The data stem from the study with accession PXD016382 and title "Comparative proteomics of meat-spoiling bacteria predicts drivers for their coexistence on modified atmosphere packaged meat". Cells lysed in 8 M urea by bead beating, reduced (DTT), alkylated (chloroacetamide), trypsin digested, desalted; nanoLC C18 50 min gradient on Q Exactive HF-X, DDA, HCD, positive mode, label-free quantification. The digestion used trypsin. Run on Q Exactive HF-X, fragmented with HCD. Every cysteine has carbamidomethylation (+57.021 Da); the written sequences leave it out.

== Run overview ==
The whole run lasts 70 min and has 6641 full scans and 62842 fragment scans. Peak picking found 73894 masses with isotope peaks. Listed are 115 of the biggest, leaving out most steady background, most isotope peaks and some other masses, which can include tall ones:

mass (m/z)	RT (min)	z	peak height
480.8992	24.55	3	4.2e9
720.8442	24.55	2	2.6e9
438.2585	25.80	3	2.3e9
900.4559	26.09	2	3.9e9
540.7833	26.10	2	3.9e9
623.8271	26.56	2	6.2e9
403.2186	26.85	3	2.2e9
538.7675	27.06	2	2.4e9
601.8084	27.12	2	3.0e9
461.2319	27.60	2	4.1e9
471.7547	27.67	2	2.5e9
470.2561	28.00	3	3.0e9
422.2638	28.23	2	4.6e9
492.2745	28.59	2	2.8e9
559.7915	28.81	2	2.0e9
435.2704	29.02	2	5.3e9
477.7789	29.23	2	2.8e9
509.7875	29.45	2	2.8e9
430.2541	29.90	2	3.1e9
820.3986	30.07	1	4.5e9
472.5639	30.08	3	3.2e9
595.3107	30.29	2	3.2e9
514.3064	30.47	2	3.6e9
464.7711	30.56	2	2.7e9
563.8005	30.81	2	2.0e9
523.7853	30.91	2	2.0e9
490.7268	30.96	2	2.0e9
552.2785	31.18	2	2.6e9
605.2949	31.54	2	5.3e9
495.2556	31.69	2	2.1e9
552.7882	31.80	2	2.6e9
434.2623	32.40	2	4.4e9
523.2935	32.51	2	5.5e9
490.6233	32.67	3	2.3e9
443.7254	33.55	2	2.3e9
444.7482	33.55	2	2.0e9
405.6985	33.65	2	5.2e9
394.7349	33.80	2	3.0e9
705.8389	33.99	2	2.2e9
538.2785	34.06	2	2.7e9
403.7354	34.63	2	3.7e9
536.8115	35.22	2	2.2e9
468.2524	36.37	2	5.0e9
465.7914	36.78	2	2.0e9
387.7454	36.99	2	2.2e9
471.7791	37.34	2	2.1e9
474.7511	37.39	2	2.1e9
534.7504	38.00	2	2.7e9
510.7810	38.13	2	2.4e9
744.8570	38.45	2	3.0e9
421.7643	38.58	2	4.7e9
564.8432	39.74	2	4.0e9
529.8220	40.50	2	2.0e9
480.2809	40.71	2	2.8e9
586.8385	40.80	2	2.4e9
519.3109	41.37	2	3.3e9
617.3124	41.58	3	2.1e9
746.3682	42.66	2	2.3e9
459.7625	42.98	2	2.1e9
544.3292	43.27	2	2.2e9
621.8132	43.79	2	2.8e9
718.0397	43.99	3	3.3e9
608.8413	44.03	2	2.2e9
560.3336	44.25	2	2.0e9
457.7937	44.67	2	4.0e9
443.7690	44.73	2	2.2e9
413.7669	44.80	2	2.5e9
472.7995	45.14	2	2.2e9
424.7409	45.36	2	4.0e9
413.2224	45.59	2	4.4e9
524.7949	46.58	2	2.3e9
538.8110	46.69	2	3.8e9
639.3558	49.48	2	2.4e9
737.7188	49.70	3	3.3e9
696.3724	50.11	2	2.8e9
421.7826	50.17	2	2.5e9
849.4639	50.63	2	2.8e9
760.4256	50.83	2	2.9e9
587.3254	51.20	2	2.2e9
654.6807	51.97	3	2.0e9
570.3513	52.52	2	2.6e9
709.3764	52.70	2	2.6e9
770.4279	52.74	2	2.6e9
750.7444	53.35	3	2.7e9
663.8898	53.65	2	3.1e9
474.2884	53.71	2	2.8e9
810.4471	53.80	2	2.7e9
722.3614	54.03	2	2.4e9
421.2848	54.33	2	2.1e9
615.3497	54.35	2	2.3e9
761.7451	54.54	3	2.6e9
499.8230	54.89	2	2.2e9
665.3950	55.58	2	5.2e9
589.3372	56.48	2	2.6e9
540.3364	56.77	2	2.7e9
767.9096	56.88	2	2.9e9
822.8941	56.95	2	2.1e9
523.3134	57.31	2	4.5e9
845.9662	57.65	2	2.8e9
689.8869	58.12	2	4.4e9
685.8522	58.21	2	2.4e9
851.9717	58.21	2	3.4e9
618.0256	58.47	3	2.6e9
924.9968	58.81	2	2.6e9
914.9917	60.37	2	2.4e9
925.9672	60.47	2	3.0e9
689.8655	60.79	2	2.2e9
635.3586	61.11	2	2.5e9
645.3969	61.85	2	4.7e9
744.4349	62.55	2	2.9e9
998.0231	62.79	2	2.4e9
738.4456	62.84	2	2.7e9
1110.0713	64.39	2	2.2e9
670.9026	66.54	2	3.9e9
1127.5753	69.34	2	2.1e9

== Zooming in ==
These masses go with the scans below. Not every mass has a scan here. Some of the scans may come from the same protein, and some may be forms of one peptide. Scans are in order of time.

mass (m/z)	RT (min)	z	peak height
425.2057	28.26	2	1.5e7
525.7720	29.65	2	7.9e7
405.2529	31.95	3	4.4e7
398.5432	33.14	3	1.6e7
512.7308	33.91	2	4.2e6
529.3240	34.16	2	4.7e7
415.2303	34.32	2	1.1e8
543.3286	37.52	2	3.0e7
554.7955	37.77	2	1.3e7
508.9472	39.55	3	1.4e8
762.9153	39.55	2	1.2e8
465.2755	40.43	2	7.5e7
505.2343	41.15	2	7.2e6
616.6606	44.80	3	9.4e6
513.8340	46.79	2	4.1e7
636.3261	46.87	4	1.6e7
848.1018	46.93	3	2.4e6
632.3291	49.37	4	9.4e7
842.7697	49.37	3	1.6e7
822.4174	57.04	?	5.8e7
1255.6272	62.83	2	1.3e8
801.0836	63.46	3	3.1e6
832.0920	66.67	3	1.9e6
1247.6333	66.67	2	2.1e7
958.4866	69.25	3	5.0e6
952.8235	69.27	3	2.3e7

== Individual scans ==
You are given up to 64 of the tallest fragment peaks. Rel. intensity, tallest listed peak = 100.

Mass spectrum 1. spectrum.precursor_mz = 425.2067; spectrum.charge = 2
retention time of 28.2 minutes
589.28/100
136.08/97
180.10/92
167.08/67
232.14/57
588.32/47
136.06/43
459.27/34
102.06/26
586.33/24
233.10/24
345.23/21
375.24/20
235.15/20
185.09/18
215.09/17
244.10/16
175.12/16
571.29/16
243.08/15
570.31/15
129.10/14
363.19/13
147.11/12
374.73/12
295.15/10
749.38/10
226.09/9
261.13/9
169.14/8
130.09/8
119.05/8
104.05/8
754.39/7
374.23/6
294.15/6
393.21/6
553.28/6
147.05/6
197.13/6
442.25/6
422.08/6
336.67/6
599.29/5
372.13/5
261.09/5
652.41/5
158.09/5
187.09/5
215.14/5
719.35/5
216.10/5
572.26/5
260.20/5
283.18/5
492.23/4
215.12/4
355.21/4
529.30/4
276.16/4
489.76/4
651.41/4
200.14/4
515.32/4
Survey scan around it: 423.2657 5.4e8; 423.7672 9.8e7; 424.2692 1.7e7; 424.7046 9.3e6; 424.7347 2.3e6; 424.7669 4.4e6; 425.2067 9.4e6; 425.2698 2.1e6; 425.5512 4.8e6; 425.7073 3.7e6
Best candidate: EMENIGR isolated at M+1, probability 90%; IM(+15.99)PEGMR, probability 5%
More than one peptide fits the precursor and some of the fragments.
Labelled peaks under the best match: 175.12 (y_1 +R) | 232.14 (y_2 +G) | 345.23 (y_3 +I) | 459.27 (y_4 +N) | 588.32 (y_5 +E) | 719.35 (y_6 +M) | 261.09 (b_2 +EM) | 158.09 (y_1-NH3) | 215.12 (y_2-NH3) | 442.25 (y_4-NH3) | 570.31 (y_5-H2O) | 571.29 (y_5-NH3) | 243.08 (b_2-H2O) | 372.13 (b_3-H2O) | 102.06 (a_1) | 233.10 (a_2) | 104.05 (M immonium)

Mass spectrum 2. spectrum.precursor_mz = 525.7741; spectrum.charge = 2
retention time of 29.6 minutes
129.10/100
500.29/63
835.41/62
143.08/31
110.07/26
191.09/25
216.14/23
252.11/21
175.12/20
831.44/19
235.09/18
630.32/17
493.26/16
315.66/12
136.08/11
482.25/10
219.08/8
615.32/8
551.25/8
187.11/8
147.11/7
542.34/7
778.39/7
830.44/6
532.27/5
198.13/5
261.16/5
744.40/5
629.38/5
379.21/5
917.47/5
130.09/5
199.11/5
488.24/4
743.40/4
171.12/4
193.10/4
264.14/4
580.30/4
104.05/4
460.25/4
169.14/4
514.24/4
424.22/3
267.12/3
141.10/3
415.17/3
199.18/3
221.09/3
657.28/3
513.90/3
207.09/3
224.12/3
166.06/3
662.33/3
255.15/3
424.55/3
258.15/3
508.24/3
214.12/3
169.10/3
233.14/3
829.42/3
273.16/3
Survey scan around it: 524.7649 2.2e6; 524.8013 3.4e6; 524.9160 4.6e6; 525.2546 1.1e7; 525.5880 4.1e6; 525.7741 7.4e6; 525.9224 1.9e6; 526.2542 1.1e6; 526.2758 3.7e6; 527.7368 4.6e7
Best candidate: SKGYDPIDR, probability 99%
Labelled peaks: 175.12 (y_1 +R) | 500.29 (y_4 +PID) | 615.32 (y_5 +D) | 778.39 (y_6 +Y) | 835.41 (y_7 +G) | 482.25 (y_8++ +K) | 216.14 (b_2 +SK) | 273.16 (b_3 +G) | 551.25 (b_5 +YD) | 198.13 (b_2-H2O) | 199.11 (b_2-NH3) | 255.15 (b_3-H2O) | 136.08 (Y immonium)
Likely co-fragmented peptide: NHYGNASSIHNFGR (3+, m/z 525.25): 252.11 (b_2) | 379.21 (y_3) | 493.26 (y_4) | 630.32 (y_5) | 657.28 (b_6) | 830.44 (y_7) | 917.47 (y_8)

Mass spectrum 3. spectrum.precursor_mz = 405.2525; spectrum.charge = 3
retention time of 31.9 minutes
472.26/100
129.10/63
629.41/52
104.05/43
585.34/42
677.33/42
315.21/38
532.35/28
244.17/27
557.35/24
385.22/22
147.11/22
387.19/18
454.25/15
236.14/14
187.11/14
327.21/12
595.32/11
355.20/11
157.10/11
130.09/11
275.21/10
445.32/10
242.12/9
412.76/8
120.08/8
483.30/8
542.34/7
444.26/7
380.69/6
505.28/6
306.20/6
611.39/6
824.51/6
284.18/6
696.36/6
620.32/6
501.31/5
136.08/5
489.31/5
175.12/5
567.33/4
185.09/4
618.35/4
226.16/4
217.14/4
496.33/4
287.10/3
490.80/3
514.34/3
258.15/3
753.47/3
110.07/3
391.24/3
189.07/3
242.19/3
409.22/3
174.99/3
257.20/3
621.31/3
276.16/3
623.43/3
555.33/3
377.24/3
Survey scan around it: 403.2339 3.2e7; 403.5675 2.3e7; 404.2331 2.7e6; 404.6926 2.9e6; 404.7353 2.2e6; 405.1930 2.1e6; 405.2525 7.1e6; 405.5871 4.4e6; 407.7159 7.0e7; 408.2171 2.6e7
Best candidate: RIDSLPSGLKK, probability 99%
Labelled peaks: 147.11 (y_1 +K) | 275.21 (y_2 +K) | 445.32 (y_4 +GL) | 532.35 (y_5 +S) | 629.41 (y_6 +P) | 315.21 (y_6++) | 385.22 (b_3 +RID) | 472.26 (b_4 +S) | 585.34 (b_5 +L) | 129.10 (y_1-H2O) | 130.09 (y_1-NH3) | 257.20 (y_2-H2O) | 514.34 (y_5-H2O) | 611.39 (y_6-H2O) | 306.20 (y_6-H2O++) | 454.25 (b_4-H2O) | 567.33 (b_5-H2O) | 444.26 (a_4) | 557.35 (a_5) | 157.10 (internal PS-CO) | 185.09 (internal PS) | 242.12 (internal PSG) | 242.19 (internal LK) | 258.15 (internal SGL) | 355.20 (internal LPSG) | 483.30 (internal PSGLK)

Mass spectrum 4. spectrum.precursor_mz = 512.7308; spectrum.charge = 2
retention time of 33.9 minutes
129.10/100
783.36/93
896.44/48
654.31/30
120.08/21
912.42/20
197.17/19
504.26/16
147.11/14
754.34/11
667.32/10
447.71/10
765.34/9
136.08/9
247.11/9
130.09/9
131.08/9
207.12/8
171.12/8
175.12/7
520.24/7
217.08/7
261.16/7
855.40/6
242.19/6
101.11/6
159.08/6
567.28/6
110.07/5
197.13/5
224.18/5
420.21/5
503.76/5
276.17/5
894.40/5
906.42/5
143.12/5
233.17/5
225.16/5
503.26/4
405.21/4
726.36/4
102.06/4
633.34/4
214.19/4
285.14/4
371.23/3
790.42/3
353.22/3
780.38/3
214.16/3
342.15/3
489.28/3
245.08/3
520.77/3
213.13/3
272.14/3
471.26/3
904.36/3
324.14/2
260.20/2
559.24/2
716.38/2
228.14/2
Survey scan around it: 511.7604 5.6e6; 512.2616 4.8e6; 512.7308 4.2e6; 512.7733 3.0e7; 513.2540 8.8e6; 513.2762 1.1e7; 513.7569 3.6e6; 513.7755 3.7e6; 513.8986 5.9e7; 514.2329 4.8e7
Best candidate: DEM(+15.99)NSWVK, probability 90%
Labelled peaks: 147.11 (y_1 +K) | 633.34 (y_5) | 780.38 (y_6 +M(+15.99)) | 245.08 (b_2 +DE) | 130.09 (y_1-NH3) | 217.08 (a_2)

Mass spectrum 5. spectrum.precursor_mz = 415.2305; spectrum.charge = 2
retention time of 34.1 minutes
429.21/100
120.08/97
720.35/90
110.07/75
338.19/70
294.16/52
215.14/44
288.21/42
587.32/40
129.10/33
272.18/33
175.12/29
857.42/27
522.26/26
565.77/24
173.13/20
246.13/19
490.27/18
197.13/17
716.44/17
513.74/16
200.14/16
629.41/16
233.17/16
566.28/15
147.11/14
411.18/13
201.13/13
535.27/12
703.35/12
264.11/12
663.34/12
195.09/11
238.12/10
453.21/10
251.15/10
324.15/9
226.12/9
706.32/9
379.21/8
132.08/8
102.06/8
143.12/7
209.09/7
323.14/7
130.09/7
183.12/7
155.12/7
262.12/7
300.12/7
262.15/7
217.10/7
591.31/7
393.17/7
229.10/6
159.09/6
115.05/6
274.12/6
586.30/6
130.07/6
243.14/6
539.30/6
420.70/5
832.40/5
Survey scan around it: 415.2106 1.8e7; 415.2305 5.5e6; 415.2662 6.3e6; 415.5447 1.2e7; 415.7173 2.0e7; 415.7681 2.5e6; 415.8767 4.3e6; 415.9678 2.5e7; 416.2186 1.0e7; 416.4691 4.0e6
Best candidate: ELPSDIR, probability 35%
Labelled peaks: 175.12 (y_1 +R) | 288.21 (y_2 +I) | 490.27 (y_4 +SD) | 587.32 (y_5 +P) | 294.16 (y_5++) | 243.14 (b_2 +EL) | 102.06 (a_1) | 215.14 (a_2)
Likely co-fragmented peptide: ISWHGQSCIR (3+, m/z 415.21): 201.13 (b_2) | 535.27 (y_4) | 663.34 (y_5) | 720.35 (y_6) | 857.42 (y_7)

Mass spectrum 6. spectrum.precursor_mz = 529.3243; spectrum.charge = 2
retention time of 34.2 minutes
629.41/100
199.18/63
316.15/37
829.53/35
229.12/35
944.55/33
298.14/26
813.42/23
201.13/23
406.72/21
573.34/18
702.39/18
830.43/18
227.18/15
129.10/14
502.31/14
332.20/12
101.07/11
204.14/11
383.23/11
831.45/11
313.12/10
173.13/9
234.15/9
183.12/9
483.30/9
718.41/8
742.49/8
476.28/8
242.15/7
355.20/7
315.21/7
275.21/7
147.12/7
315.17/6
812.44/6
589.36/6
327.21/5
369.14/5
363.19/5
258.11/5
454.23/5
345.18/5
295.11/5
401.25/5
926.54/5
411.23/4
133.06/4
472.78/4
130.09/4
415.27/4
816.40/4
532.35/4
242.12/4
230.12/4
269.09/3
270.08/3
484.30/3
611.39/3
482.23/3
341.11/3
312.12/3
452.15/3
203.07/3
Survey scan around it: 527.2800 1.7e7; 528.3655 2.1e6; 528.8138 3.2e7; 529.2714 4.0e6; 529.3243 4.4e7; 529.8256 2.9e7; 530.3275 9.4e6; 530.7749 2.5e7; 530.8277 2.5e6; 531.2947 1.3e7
Against scan 3, the neutral mass is about 156.10 Da lighter. Recurring here: scan 3's y_1, y_2, y_5, y_6 and y_6++. Shifted by that mass: that scan's b_3 to 229.12 (b_2 here), b_4 to 316.15 (b_3 here).
Best candidate: IDSLPSGLKK, probability 99%
Labelled peaks: 147.12 (y_1 +K) | 275.21 (y_2 +K) | 532.35 (y_5 +SGL) | 629.41 (y_6 +P) | 315.21 (y_6++) | 742.49 (y_7 +L) | 829.53 (y_8 +S) | 415.27 (y_8++) | 944.55 (y_9 +D) | 472.78 (y_9++) | 229.12 (b_2 +ID) | 316.15 (b_3 +S) | 129.10 (y_1-H2O) | 130.09 (y_1-NH3) | 611.39 (y_6-H2O) | 926.54 (y_9-H2O) | 298.14 (b_3-H2O) | 411.23 (b_4-H2O) | 201.13 (a_2) | 203.07 (internal DS) | 242.12 (internal PSG) | 483.30 (internal PSGLK)
Likely co-fragmented peptide: LIQEAGLQGK (2+, m/z 528.81): 204.14 (y_2) | 227.18 (b_2) | 332.20 (y_3) | 502.31 (y_5) | 573.34 (y_6) | 702.39 (y_7)

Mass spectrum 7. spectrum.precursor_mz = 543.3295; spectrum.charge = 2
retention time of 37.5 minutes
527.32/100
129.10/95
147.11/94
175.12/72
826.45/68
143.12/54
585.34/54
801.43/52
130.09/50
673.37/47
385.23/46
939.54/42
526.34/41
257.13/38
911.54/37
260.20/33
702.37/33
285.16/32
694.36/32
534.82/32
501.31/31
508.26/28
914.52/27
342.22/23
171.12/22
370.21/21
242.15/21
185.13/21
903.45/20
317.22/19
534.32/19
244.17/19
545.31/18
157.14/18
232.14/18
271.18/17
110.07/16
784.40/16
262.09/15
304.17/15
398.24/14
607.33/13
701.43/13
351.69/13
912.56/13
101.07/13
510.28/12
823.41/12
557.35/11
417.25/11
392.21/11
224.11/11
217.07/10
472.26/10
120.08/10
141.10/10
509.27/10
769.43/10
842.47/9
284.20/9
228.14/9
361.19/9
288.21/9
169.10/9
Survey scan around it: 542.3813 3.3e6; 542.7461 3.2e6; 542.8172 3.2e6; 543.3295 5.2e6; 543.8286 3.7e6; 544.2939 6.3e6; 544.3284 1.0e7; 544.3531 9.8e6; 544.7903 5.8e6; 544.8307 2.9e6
Relative to scan 3, the neutral mass is about 128.09 Da lighter. The peaks in common include that scan's b_3, b_4, b_5 and y_1. Moved by the same mass: that scan's y_4 to 317.22 (y_3 here), y_6 to 501.31 (y_5 here).
Best candidate: RIDSLPSGLK, probability 99%
Labelled peaks: 147.11 (y_1 +K) | 260.20 (y_2 +L) | 317.22 (y_3 +G) | 501.31 (y_5 +PS) | 701.43 (y_7 +SL) | 385.23 (b_3 +RID) | 472.26 (b_4 +S) | 585.34 (b_5 +L) | 769.43 (b_7 +PS) | 826.45 (b_8 +G) | 939.54 (b_9 +L) | 129.10 (y_1-H2O) | 130.09 (y_1-NH3) | 242.15 (y_5-H2O++) | 557.35 (a_5) | 911.54 (a_9) | 534.32 (precursor-H2O++) | 534.82 (precursor-NH3++)
Likely co-fragmented peptide: M(+15.99)NESVFEGR (2+, m/z 542.75): 175.12 (y_1) | 232.14 (y_2) | 262.09 (b_2) | 361.19 (y_3) | 508.26 (y_4) | 607.33 (y_5) | 694.36 (y_6) | 823.41 (y_7)

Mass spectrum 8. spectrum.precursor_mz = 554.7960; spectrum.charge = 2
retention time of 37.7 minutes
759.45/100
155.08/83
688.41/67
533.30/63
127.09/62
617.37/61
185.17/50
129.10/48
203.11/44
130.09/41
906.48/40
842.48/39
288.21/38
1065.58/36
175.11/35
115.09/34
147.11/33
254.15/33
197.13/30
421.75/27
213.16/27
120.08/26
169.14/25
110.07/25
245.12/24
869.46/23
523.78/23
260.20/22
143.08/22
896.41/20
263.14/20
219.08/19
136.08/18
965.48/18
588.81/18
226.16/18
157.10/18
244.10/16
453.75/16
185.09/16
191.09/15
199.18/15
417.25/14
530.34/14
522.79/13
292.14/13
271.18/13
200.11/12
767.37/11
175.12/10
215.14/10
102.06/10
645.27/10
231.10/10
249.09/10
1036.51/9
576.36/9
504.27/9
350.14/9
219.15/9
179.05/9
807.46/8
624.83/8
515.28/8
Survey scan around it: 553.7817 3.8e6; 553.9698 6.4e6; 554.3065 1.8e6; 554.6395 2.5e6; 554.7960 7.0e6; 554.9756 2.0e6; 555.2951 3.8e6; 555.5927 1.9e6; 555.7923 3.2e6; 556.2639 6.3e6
Best candidate: TTM(+15.99)AASLELR, probability 99%
Labelled peaks: 175.12 (y_1 +R) | 288.21 (y_2 +L) | 417.25 (y_3 +E) | 530.34 (y_4 +L) | 617.37 (y_5 +S) | 688.41 (y_6 +A) | 759.45 (y_7 +A) | 906.48 (y_8 +M(+15.99)) | 453.75 (y_8++) | 504.27 (y_9++ +T) | 203.11 (b_2 +TT) | 350.14 (b_3 +M(+15.99)) | 271.18 (y_2-NH3) | 842.48 (y_8-CH4SO) | 421.75 (y_8-CH4SO++) | 185.09 (b_2-H2O) | 175.11 (a_2) | 522.79 (precursor-CH4SO++) | 102.06 (E immonium)

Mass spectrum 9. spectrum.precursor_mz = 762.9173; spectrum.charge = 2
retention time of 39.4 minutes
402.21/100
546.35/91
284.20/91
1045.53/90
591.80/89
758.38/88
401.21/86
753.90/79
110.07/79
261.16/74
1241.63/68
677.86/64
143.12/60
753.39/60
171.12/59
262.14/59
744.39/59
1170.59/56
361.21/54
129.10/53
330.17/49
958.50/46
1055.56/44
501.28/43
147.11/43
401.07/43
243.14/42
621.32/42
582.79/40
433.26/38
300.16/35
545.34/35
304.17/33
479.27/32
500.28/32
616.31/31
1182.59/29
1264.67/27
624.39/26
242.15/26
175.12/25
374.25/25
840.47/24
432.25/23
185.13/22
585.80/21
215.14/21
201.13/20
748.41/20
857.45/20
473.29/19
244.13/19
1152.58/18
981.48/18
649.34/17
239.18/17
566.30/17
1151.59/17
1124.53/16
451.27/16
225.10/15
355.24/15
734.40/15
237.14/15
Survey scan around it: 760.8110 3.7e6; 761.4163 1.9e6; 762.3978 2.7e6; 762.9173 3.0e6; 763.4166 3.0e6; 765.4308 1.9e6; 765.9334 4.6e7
Best candidate: GIIADSQTDHLINK, probability 99%
Labelled peaks: 147.11 (y_1 +K) | 261.16 (y_2 +N) | 374.25 (y_3 +I) | 624.39 (y_5 +HL) | 840.47 (y_7 +TD) | 1055.56 (y_9 +SQ) | 1170.59 (y_10 +D) | 585.80 (y_10++) | 1241.63 (y_11 +A) | 621.32 (y_11++) | 677.86 (y_12++ +I) | 734.40 (y_13++ +I) | 171.12 (b_2 +GI) | 284.20 (b_3 +I) | 355.24 (b_4 +A) | 1151.59 (b_11) | 1264.67 (b_12 +I) | 129.10 (y_1-H2O) | 244.13 (y_2-NH3) | 1152.58 (y_10-H2O) | 143.12 (a_2) | 300.16 (internal IAD) | 479.27 (internal DHLI) | 110.07 (H immonium)

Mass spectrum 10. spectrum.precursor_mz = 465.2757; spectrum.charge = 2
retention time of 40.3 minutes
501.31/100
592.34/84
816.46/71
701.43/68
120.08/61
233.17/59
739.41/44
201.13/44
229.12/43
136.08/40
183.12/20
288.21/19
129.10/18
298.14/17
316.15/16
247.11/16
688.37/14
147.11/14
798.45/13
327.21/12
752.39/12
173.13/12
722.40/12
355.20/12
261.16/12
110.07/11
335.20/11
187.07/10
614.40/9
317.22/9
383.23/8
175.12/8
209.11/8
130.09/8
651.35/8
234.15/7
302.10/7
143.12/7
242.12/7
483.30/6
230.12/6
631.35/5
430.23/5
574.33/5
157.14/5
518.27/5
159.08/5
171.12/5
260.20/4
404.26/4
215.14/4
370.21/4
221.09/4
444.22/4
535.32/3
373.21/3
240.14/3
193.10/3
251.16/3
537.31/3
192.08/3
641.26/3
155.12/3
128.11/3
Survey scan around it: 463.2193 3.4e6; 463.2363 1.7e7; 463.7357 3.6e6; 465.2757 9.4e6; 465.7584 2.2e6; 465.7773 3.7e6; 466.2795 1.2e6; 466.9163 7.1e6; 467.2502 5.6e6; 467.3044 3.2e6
Against scan 6, the neutral mass is about 128.10 Da lighter. Shared peaks include scan 6's b_2, b_3 and y_1. Shifted by that mass, divided by the ion's charge: scan 6's y_5 to 404.26 (y_4 here), y_6 to 501.31 (y_5 here), y_6++ to 251.16 (y_5++ here), y_7 to 614.40 (y_6 here), y_8 to 701.43 (y_7 here).
Best candidate: IDSLPSGLK, probability 99%
Labelled peaks: 147.11 (y_1 +K) | 260.20 (y_2 +L) | 317.22 (y_3 +G) | 404.26 (y_4 +S) | 501.31 (y_5 +P) | 251.16 (y_5++) | 614.40 (y_6 +L) | 701.43 (y_7 +S) | 816.46 (y_8 +D) | 229.12 (b_2 +ID) | 316.15 (b_3 +S) | 129.10 (y_1-H2O) | 130.09 (y_1-NH3) | 483.30 (y_5-H2O) | 798.45 (y_8-H2O) | 298.14 (b_3-H2O) | 201.13 (a_2) | 143.12 (internal GL-CO) | 171.12 (internal GL) | 242.12 (internal PSG) | 355.20 (internal LPSG)

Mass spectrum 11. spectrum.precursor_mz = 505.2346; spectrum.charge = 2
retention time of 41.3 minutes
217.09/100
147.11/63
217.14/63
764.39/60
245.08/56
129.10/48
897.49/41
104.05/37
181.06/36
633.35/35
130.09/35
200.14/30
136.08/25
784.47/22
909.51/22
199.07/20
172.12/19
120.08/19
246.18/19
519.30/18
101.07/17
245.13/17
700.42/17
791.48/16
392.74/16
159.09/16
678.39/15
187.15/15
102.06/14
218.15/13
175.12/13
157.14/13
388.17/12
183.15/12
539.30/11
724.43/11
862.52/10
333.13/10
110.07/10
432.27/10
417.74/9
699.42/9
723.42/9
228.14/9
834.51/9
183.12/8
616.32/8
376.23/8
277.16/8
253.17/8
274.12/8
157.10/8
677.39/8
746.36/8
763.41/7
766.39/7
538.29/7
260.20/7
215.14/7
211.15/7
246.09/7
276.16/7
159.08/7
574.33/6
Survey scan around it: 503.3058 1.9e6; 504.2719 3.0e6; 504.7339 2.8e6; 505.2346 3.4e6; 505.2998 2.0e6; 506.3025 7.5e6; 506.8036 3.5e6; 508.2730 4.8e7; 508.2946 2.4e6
Best candidate: DEMNSWVK isolated at M+1, probability 99%
Labelled peaks: 147.11 (y_1 +K) | 246.18 (y_2 +V) | 432.27 (y_3 +W) | 519.30 (y_4 +S) | 633.35 (y_5 +N) | 764.39 (y_6 +M) | 245.08 (b_2 +DE) | 129.10 (y_1-H2O) | 130.09 (y_1-NH3) | 616.32 (y_5-NH3) | 217.09 (a_2) | 333.13 (internal MNS) | 388.17 (internal NSW) | 102.06 (E immonium) | 104.05 (M immonium) | 159.09 (W immonium)

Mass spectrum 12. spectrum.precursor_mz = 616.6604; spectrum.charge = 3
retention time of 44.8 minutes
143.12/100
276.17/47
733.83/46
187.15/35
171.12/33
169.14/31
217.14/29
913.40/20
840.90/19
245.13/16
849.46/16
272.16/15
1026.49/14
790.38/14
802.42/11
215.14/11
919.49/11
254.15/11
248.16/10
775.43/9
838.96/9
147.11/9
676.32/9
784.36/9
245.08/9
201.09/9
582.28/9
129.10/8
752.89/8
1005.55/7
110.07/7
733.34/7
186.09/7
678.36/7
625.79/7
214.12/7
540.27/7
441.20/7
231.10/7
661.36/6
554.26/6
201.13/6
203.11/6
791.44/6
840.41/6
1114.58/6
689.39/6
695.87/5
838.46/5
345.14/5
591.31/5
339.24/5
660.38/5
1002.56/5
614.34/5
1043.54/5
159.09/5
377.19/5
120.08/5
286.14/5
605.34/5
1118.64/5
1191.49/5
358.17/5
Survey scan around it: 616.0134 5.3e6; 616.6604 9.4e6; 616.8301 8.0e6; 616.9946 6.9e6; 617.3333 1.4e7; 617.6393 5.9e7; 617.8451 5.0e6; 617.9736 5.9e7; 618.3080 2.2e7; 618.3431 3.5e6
Best candidate: LMVNYLAGHPYQNVTK, probability 99%
Labelled peaks: 147.11 (y_1 +K) | 248.16 (y_2 +T) | 849.46 (y_7) | 1043.54 (y_9 +GH) | 1114.58 (y_10 +A) | 614.34 (y_11++ +L) | 695.87 (y_12++ +Y) | 752.89 (y_13++ +N) | 802.42 (y_14++ +V) | 245.13 (b_2 +LM) | 129.10 (y_1-H2O) | 540.27 (b_10-NH3++) | 217.14 (a_2) | 110.07 (H immonium)

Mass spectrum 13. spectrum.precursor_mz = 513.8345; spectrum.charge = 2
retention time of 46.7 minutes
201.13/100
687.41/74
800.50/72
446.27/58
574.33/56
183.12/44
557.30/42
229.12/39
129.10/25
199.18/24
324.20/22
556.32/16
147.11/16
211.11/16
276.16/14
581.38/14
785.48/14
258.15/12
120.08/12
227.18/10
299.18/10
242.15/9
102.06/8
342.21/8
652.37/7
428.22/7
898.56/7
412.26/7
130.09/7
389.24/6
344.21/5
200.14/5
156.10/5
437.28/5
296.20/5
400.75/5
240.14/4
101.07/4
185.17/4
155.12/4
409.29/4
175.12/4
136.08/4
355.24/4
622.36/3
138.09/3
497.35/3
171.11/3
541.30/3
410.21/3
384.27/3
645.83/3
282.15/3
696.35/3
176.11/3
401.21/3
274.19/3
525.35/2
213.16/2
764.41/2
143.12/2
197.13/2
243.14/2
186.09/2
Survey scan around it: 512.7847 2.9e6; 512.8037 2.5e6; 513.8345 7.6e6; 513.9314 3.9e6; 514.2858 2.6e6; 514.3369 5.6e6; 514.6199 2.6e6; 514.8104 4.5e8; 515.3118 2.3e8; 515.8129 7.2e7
Best candidate: KLGFPVPIR, probability 90%
Labelled peaks: 175.12 (y_1 +R) | 581.38 (y_5) | 785.48 (y_7 +GF) | 898.56 (y_8 +L) | 120.08 (F immonium)

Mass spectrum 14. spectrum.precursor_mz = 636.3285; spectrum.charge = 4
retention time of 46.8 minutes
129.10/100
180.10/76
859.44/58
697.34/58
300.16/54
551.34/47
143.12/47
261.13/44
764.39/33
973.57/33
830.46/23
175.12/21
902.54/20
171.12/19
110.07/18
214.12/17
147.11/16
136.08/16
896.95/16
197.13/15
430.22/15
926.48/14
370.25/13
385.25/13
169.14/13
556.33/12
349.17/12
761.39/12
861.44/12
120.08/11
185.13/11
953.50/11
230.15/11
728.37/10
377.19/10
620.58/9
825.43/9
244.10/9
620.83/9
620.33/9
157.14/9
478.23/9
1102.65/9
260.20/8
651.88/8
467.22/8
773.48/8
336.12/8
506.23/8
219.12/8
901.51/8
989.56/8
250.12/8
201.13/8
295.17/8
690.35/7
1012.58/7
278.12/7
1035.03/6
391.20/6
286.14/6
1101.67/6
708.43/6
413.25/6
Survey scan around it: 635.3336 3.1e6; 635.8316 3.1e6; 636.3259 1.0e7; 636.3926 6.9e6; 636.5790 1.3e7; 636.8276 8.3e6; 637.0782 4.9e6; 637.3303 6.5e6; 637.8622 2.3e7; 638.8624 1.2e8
Best candidate: LM(+15.99)VNYLAGHPYQNVTKPFYDR, probability 99%
Labelled peaks: 175.12 (y_1 +R) | 697.34 (y_5) | 349.17 (y_5++) | 825.43 (y_6 +K) | 926.48 (y_7 +T) | 764.39 (y_12++) | 861.44 (y_14++ +GH) | 896.95 (y_15++ +A) | 953.50 (y_16++ +L) | 1035.03 (y_17++ +Y) | 690.35 (y_17+++) | 728.37 (y_18+++ +N) | 761.39 (y_19+++ +V) | 261.13 (b_2 +LM(+15.99)) | 859.44 (b_15++) | 197.13 (b_2-CH4SO) | 620.33 (precursor-CH4SO++++) | 377.19 (internal VNY) | 391.20 (internal NYL) | 110.07 (H immonium) | 120.08 (F immonium) | 136.08 (Y immonium) | 620.58 (precursor-CH4SO++++ isotope) | 620.83 (precursor-CH4SO++++ 2nd isotope)
Likely co-fragmented peptide: GIKAEEISALIK (2+, m/z 636.39): 147.11 (y_1) | 171.12 (b_2) | 260.20 (y_2) | 370.25 (b_4) | 773.48 (y_7) | 902.54 (y_8) | 973.57 (y_9) | 1012.58 (b_10) | 1101.67 (y_10)

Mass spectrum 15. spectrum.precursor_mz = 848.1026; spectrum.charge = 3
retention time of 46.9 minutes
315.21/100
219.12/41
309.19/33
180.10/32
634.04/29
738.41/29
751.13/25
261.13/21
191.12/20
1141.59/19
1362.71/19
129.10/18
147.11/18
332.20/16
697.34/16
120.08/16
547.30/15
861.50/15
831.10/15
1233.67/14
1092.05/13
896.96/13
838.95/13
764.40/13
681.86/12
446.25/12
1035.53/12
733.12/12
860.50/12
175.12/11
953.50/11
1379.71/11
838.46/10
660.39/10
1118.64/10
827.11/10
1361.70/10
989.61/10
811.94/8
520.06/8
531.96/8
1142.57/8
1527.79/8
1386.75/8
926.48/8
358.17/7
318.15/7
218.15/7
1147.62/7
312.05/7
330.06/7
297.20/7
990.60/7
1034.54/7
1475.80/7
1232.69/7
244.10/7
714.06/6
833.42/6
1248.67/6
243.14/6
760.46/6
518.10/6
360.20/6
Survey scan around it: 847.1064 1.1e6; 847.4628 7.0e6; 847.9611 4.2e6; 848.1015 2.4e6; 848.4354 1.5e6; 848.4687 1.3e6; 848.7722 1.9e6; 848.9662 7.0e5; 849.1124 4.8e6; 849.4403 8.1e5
The same neutral mass as scan 14, at another charge and at about the same time. Recurring here: scan 14's b_2, y_1, y_5, y_7, y_12++, y_15++ and y_16++.
Best candidate: LM(+15.99)VNYLAGHPYQNVTKPFYDR, probability 90%
Labelled peaks: 175.12 (y_1 +R) | 697.34 (y_5) | 926.48 (y_7 +TK) | 1527.79 (y_12) | 764.40 (y_12++) | 896.96 (y_15++ +AGH) | 953.50 (y_16++ +L) | 1092.05 (y_18++ +NY) | 1141.59 (y_19++ +V) | 261.13 (b_2 +LM(+15.99)) | 360.20 (b_3 +V) | 332.20 (a_3) | 120.08 (F immonium)

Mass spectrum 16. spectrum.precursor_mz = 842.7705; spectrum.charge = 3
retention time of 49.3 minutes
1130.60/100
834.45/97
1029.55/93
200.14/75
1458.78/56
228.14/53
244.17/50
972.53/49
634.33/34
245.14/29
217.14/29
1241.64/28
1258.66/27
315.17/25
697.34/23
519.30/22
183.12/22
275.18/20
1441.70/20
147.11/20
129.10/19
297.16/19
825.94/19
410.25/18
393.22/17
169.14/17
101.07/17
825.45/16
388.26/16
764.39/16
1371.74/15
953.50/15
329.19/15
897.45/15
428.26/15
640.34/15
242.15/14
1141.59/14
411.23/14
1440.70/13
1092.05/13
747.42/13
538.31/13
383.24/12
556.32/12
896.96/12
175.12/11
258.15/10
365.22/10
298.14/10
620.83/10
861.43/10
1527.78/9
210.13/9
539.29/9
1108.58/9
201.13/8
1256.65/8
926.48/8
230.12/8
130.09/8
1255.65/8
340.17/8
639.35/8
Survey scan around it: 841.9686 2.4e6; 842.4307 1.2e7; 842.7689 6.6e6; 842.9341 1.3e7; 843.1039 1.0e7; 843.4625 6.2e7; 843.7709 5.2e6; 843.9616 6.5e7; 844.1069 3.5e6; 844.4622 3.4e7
Relative to scan 14, the neutral mass is about 16.00 Da lighter. Shared peaks include scan 14's y_1, y_5, y_7, y_12++, y_14++, y_15++ and y_16++. Moved by the same mass: scan 14's b_2 to 245.14.
Best candidate: LMVNYLAGHPYQNVTKPFYDR, probability 99%
Labelled peaks: 175.12 (y_1 +R) | 697.34 (y_5) | 926.48 (y_7 +TK) | 634.33 (y_10++ +QNV) | 1527.78 (y_12 +PY) | 764.39 (y_12++) | 861.43 (y_14++ +GH) | 896.96 (y_15++ +A) | 953.50 (y_16++ +L) | 1092.05 (y_18++ +NY) | 1141.59 (y_19++ +V) | 245.14 (b_2 +LM) | 340.17 (y_5-H2O++) | 1241.64 (b_11-H2O) | 217.14 (a_2) | 101.07 (Q immonium) | 897.45 (y_15++ isotope)
Likely co-fragmented peptide: QVSLQTGPQIDMLQK (2+, m/z 843.46): 147.11 (y_1) | 228.14 (b_2) | 275.18 (y_2) | 315.17 (b_3) | 388.26 (y_3) | 428.26 (b_4) | 519.30 (y_4) | 556.32 (b_5) | 747.42 (y_6) | 972.53 (y_8) | 1029.55 (y_9) | 1130.60 (y_10) | 1258.66 (y_11) | 1371.74 (y_12) | 1458.78 (y_13)

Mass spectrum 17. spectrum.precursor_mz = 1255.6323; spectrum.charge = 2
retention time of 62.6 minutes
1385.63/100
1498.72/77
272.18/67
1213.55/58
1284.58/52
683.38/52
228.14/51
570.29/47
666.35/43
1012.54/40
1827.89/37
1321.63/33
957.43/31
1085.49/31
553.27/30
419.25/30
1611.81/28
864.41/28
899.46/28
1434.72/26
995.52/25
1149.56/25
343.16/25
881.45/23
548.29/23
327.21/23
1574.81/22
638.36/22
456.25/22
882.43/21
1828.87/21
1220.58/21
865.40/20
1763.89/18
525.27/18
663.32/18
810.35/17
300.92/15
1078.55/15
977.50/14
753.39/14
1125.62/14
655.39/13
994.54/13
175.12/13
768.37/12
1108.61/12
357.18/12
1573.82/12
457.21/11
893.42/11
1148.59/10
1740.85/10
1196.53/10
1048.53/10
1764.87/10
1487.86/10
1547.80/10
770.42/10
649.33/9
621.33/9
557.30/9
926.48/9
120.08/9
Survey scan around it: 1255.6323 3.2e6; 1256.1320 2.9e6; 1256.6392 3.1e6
Best candidate: LNVENISEIITAQQFM(+15.99)DEFPR, probability 99%
Labelled peaks: 175.12 (y_1 +R) | 272.18 (y_2 +P) | 419.25 (y_3 +F) | 548.29 (y_4 +E) | 663.32 (y_5 +D) | 810.35 (y_6 +M(+15.99)) | 957.43 (y_7 +F) | 1085.49 (y_8 +Q) | 1213.55 (y_9 +Q) | 1284.58 (y_10 +A) | 1385.63 (y_11 +T) | 1498.72 (y_12 +I) | 1611.81 (y_13 +I) | 1740.85 (y_14 +E) | 1827.89 (y_15 +S) | 228.14 (b_2 +LN) | 327.21 (b_3 +V) | 456.25 (b_4 +E) | 570.29 (b_5 +N) | 683.38 (b_6 +I) | 899.46 (b_8 +SE) | 1012.54 (b_9 +I) | 1125.62 (b_10 +I) | 893.42 (y_7-CH4SO) | 1196.53 (y_9-NH3) | 1220.58 (y_10-CH4SO) | 1321.63 (y_11-CH4SO) | 1434.72 (y_12-CH4SO) | 1547.80 (y_13-CH4SO) | 1763.89 (y_15-CH4SO) | 553.27 (b_5-NH3) | 666.35 (b_6-NH3) | 753.39 (b_7-NH3) | 881.45 (b_8-H2O) | 882.43 (b_8-NH3) | 994.54 (b_9-H2O) | 995.52 (b_9-NH3) | 1108.61 (b_10-NH3) | 343.16 (internal NVE) | 357.18 (internal ENI) | 120.08 (F immonium)

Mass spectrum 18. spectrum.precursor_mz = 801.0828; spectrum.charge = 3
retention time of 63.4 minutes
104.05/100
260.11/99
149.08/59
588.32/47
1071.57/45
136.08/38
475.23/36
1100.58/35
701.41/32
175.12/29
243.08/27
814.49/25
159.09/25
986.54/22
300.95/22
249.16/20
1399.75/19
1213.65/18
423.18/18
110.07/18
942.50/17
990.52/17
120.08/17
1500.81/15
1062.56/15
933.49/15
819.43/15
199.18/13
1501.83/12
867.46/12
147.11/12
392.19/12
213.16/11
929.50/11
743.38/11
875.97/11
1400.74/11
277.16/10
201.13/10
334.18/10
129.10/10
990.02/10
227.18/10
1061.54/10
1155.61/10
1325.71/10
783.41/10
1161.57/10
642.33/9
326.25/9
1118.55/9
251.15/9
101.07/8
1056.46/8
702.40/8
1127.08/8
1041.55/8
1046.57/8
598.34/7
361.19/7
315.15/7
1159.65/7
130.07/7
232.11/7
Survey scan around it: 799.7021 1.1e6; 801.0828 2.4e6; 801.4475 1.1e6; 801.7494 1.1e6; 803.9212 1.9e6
Best candidate: MQYIDIHTWLNGDLLLNADR, probability 99%
Labelled peaks: 175.12 (y_1 +R) | 361.19 (y_3 +AD) | 475.23 (y_4 +N) | 588.32 (y_5 +L) | 701.41 (y_6 +L) | 814.49 (y_7 +L) | 986.54 (y_9 +GD) | 1100.58 (y_10 +N) | 1213.65 (y_11 +L) | 1399.75 (y_12 +W) | 1500.81 (y_13 +T) | 819.43 (y_14++ +H) | 875.97 (y_15++ +I) | 933.49 (y_16++ +D) | 990.02 (y_17++ +I) | 1071.57 (y_18++ +Y) | 260.11 (b_2 +MQ) | 423.18 (b_3 +Y) | 598.34 (y_11-H2O++) | 867.46 (y_15-NH3++) | 1062.56 (y_18-H2O++) | 1127.08 (y_19-NH3++) | 243.08 (b_2-NH3) | 642.33 (b_10-H2O++) | 232.11 (a_2) | 199.18 (internal LL-CO) | 227.18 (internal LL) | 249.16 (internal YI-CO) | 251.15 (internal IH) | 277.16 (internal YI) | 392.19 (internal YID) | 101.07 (Q immonium) | 104.05 (M immonium) | 110.07 (H immonium) | 136.08 (Y immonium) | 159.09 (W immonium) | 990.52 (y_17++ isotope)

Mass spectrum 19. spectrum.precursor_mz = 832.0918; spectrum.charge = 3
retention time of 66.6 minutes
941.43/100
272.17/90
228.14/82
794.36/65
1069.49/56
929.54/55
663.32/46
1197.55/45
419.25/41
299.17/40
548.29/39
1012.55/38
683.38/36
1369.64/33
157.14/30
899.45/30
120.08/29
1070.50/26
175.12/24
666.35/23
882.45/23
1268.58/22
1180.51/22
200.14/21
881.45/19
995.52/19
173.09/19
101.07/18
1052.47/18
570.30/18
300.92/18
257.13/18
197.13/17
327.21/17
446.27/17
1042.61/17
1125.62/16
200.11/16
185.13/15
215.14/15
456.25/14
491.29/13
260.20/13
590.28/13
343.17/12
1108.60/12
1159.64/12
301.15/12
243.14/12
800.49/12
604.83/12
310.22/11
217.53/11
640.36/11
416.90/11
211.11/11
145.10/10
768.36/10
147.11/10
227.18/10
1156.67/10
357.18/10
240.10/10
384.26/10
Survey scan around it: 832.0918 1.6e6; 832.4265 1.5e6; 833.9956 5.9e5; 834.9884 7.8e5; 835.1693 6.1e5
Against scan 17, the neutral mass is about 16.00 Da lighter. Recurring here: that scan's b_8, b_9, b_10, y_1, y_2, y_3, y_4 and y_5. Moved by the same mass: scan 17's y_6 to 794.36, y_7 to 941.43, y_8 to 1069.49, y_9 to 1197.55, y_10 to 1268.58.
Best candidate: LNVENISEIITAQQFMDEFPR, probability 99%
Labelled peaks: 175.12 (y_1 +R) | 272.17 (y_2 +P) | 419.25 (y_3 +F) | 548.29 (y_4 +E) | 663.32 (y_5 +D) | 794.36 (y_6 +M) | 941.43 (y_7 +F) | 1069.49 (y_8 +Q) | 1197.55 (y_9 +Q) | 1268.58 (y_10 +A) | 1369.64 (y_11 +T) | 228.14 (b_2 +LN) | 327.21 (b_3 +V) | 456.25 (b_4 +E) | 570.30 (b_5 +N) | 683.38 (b_6 +I) | 899.45 (b_8 +SE) | 1012.55 (b_9 +I) | 1125.62 (b_10 +I) | 1052.47 (y_8-NH3) | 1180.51 (y_9-NH3) | 590.28 (y_9-H2O++) | 211.11 (b_2-NH3) | 666.35 (b_6-NH3) | 881.45 (b_8-H2O) | 995.52 (b_9-NH3) | 1108.60 (b_10-NH3) | 200.14 (a_2) | 145.10 (internal TA-CO) | 173.09 (internal TA) | 197.13 (internal IT-H2O) | 200.11 (internal AQ) | 215.14 (internal IT) | 227.18 (internal II) | 243.14 (internal EI) | 257.13 (internal QQ) | 301.15 (internal TAQ) | 343.17 (internal NVE) | 357.18 (internal ENI) | 101.07 (Q immonium) | 120.08 (F immonium)

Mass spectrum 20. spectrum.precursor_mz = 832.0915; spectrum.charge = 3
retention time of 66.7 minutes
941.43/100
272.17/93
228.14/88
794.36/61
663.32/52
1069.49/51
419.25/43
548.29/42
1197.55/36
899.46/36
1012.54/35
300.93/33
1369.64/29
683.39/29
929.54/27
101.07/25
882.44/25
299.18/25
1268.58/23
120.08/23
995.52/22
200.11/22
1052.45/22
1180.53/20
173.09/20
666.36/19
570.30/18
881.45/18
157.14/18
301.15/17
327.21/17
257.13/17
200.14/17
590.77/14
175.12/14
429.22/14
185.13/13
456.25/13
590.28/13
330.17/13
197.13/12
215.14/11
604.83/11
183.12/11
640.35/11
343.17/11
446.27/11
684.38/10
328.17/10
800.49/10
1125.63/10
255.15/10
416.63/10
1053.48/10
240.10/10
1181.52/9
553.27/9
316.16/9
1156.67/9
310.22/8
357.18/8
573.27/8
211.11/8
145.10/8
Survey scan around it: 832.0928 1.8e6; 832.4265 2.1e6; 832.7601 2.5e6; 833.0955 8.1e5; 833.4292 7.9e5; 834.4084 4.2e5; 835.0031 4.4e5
The same precursor as scan 19 and at about the same time. Shared peaks include that scan's y_4, y_5, y_6, y_7, y_8, y_9, y_10 and y_11.
Best candidate: LNVENISEIITAQQFMDEFPR, probability 99%
Labelled peaks: 175.12 (y_1 +R) | 272.17 (y_2 +P) | 419.25 (y_3 +F) | 548.29 (y_4 +E) | 663.32 (y_5 +D) | 794.36 (y_6 +M) | 941.43 (y_7 +F) | 1069.49 (y_8 +Q) | 1197.55 (y_9 +Q) | 1268.58 (y_10 +A) | 1369.64 (y_11 +T) | 228.14 (b_2 +LN) | 327.21 (b_3 +V) | 456.25 (b_4 +E) | 570.30 (b_5 +N) | 683.39 (b_6 +I) | 899.46 (b_8 +SE) | 1012.54 (b_9 +I) | 1125.63 (b_10 +I) | 255.15 (y_2-NH3) | 1052.45 (y_8-NH3) | 1180.53 (y_9-NH3) | 590.28 (y_9-H2O++) | 590.77 (y_9-NH3++) | 211.11 (b_2-NH3) | 553.27 (b_5-NH3) | 666.36 (b_6-NH3) | 881.45 (b_8-H2O) | 882.44 (b_8-NH3) | 995.52 (b_9-NH3) | 200.14 (a_2) | 145.10 (internal TA-CO) | 173.09 (internal TA) | 197.13 (internal IT-H2O) | 200.11 (internal AQ) | 215.14 (internal IT) | 257.13 (internal QQ) | 301.15 (internal TAQ) | 328.17 (internal AQQ) | 330.17 (internal ISE) | 343.17 (internal NVE) | 357.18 (internal ENI) | 429.22 (internal TAQQ) | 101.07 (Q immonium) | 120.08 (F immonium)

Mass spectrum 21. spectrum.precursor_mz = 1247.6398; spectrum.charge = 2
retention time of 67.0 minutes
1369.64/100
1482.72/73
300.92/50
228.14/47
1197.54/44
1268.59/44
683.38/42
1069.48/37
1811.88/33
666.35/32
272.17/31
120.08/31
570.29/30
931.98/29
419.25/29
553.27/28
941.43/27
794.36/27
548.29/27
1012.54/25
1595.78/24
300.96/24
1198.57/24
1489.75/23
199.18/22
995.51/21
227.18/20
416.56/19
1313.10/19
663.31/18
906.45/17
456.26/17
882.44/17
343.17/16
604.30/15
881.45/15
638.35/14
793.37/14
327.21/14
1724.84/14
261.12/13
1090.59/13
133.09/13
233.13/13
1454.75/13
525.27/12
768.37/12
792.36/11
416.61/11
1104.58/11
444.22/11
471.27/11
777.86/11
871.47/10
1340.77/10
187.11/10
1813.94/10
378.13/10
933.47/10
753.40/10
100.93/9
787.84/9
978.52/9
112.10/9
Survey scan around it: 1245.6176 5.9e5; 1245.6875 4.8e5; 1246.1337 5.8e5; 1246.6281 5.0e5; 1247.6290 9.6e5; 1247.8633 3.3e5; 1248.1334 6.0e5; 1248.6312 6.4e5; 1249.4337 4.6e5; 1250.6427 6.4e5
Same neutral mass as scan 19, in a different charge state and at about the same time. Shared peaks include scan 19's y_4, y_5, y_6, y_7, y_8, y_9, y_10 and y_11.
Best candidate: LNVENISEIITAQQFMDEFPR, probability 99%
Labelled peaks: 272.17 (y_2 +PR) | 419.25 (y_3 +F) | 548.29 (y_4 +E) | 663.31 (y_5 +D) | 794.36 (y_6 +M) | 941.43 (y_7 +F) | 1069.48 (y_8 +Q) | 1197.54 (y_9 +Q) | 1268.59 (y_10 +A) | 1369.64 (y_11 +T) | 1482.72 (y_12 +I) | 1595.78 (y_13 +I) | 1724.84 (y_14 +E) | 1811.88 (y_15 +S) | 906.45 (y_15++) | 228.14 (b_2 +LN) | 327.21 (b_3 +V) | 456.26 (b_4 +E) | 570.29 (b_5 +N) | 683.38 (b_6 +I) | 1012.54 (b_9 +SEI) | 553.27 (b_5-NH3) | 666.35 (b_6-NH3) | 881.45 (b_8-H2O) | 882.44 (b_8-NH3) | 995.51 (b_9-NH3) | 1813.94 (b_16-H2O) | 199.18 (internal II-CO) | 227.18 (internal II) | 343.17 (internal NVE) | 444.22 (internal ENIS) | 120.08 (F immonium)

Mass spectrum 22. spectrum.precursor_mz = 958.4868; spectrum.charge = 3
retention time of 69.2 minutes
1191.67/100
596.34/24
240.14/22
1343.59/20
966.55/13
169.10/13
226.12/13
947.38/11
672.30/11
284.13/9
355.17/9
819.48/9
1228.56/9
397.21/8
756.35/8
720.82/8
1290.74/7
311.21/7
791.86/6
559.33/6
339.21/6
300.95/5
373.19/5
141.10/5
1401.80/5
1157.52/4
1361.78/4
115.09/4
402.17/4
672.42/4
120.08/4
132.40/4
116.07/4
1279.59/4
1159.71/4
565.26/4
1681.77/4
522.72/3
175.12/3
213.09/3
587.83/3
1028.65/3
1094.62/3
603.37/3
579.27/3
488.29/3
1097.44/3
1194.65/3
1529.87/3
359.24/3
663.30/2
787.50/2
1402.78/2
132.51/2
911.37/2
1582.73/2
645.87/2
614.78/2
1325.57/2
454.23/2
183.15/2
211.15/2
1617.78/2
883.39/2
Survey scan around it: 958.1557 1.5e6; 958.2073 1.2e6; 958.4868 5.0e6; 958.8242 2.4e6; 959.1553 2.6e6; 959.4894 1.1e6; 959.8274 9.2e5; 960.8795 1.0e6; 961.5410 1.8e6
Best candidate: FVWHM(+15.99)DDPLADPAAVPQFFLAEIAR isolated at M+1, probability 95%
Labelled peaks: 175.12 (y_1 +R) | 359.24 (y_3 +IA) | 488.29 (y_4 +E) | 559.33 (y_5 +A) | 672.42 (y_6 +L) | 819.48 (y_7 +F) | 966.55 (y_8 +F) | 1094.62 (y_9 +Q) | 1191.67 (y_10 +P) | 596.34 (y_10++) | 1290.74 (y_11 +V) | 645.87 (y_11++) | 1361.78 (y_12 +A) | 1529.87 (y_14 +PA) | 947.38 (b_7) | 522.72 (b_8++ +P) | 1157.52 (b_9 +L) | 579.27 (b_9++) | 1228.56 (b_10 +A) | 614.78 (b_10++) | 1343.59 (b_11 +D) | 672.30 (b_11++) | 720.82 (b_12++ +P) | 756.35 (b_13++ +A) | 1582.73 (b_14 +A) | 791.86 (b_14++) | 587.83 (y_10-NH3++) | 883.39 (b_7-CH4SO) | 1279.59 (b_11-CH4SO) | 1325.57 (b_11-H2O) | 1617.78 (b_15-CH4SO) | 141.10 (internal PA-CO) | 169.10 (internal PA) | 183.15 (internal PL-CO) | 211.15 (internal PL) | 213.09 (internal DP) | 226.12 (internal PQ) | 240.14 (internal PAA) | 284.13 (internal ADP) | 339.21 (internal PAAV) | 355.17 (internal ADPA) | 373.19 (internal PQF) | 397.21 (internal DPLA) | 120.08 (F immonium)

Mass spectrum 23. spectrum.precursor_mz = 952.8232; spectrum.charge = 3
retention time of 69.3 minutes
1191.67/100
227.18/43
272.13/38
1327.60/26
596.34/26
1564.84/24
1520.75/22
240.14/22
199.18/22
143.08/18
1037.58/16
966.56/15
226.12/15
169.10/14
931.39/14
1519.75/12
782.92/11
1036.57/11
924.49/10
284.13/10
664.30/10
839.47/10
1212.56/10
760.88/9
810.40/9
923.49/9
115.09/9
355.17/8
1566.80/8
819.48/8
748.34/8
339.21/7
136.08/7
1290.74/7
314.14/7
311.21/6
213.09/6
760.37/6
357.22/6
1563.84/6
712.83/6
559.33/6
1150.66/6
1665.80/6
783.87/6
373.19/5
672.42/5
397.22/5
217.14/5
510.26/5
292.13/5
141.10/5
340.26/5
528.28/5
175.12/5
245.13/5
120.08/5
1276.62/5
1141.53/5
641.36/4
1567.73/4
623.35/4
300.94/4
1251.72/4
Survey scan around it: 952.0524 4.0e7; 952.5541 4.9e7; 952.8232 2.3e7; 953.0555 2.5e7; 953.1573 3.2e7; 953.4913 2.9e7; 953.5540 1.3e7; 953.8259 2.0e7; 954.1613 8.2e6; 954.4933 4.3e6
Best candidate: FVWHMDDPLADPAAVPQFFLAEIAR, probability 99%
Labelled peaks: 175.12 (y_1 +R) | 559.33 (y_5) | 672.42 (y_6 +L) | 819.48 (y_7 +F) | 966.56 (y_8 +F) | 1191.67 (y_10 +PQ) | 596.34 (y_10++) | 1290.74 (y_11 +V) | 931.39 (b_7) | 1141.53 (b_9 +PL) | 1212.56 (b_10 +A) | 1327.60 (b_11 +D) | 664.30 (b_11++) | 712.83 (b_12++ +P) | 748.34 (b_13++ +A) | 783.87 (b_14++ +A) | 1665.80 (b_15 +V) | 240.14 (internal PAA) | 284.13 (internal ADP) | 339.21 (internal PAAV) | 355.17 (internal ADPA) | 373.19 (internal PQF) | 120.08 (F immonium)
Likely co-fragmented peptide: IILPDTTILLNYMLNR (2+, m/z 952.05): 227.18 (b_2) | 340.26 (b_3) | 810.40 (y_6) | 923.49 (y_7) | 1036.57 (y_8) | 1563.84 (y_13)

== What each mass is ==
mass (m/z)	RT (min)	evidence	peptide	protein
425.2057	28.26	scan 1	EMENIGR isolated at M+1	-
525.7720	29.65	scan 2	SKGYDPIDR	asnB
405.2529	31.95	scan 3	RIDSLPSGLKK	asnB
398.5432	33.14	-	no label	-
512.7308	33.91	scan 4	DEM(+15.99)NSWVK	asnB
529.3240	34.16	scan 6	IDSLPSGLKK	asnB
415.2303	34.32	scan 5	ELPSDIR (only a guess)	asnB, if the peptide is right
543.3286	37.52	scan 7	RIDSLPSGLK	asnB
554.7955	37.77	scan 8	TTM(+15.99)AASLELR	asnB
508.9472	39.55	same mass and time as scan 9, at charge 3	GIIADSQTDHLINK	asnB
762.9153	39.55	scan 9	GIIADSQTDHLINK	asnB
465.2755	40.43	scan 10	IDSLPSGLK	asnB
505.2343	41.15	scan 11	DEMNSWVK isolated at M+1	asnB
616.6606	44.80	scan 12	LMVNYLAGHPYQNVTK	asnB
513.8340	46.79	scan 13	KLGFPVPIR	asnB
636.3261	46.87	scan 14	LM(+15.99)VNYLAGHPYQNVTKPFYDR	asnB
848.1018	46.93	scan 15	LM(+15.99)VNYLAGHPYQNVTKPFYDR	asnB
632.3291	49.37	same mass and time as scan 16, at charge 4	LMVNYLAGHPYQNVTKPFYDR	asnB
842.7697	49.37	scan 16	LMVNYLAGHPYQNVTKPFYDR	asnB
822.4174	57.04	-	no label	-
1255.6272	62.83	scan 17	LNVENISEIITAQQFM(+15.99)DEFPR	asnB
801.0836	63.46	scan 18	MQYIDIHTWLNGDLLLNADR	asnB
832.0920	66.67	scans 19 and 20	LNVENISEIITAQQFMDEFPR	asnB
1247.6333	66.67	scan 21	LNVENISEIITAQQFMDEFPR	asnB
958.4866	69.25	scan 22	FVWHM(+15.99)DDPLADPAAVPQFFLAEIAR isolated at M+1	asnB
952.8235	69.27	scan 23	FVWHMDDPLADPAAVPQFFLAEIAR	asnB

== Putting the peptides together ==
- Scans 2, 3, 4, 6, 7, 8, 9, 10, 11, 12, 13, 14, 15, 16, 17, 18, 19, 20, 21, 22 and 23: 14 peptides of asparagine synthase (glutamine-hydrolyzing) (asnB, A0AAW9JPU1). These scans cover residues 309-354, 384-394, 439-498, 545-553 and 558-579 of its 631 residues. Scan 5 may belong here too.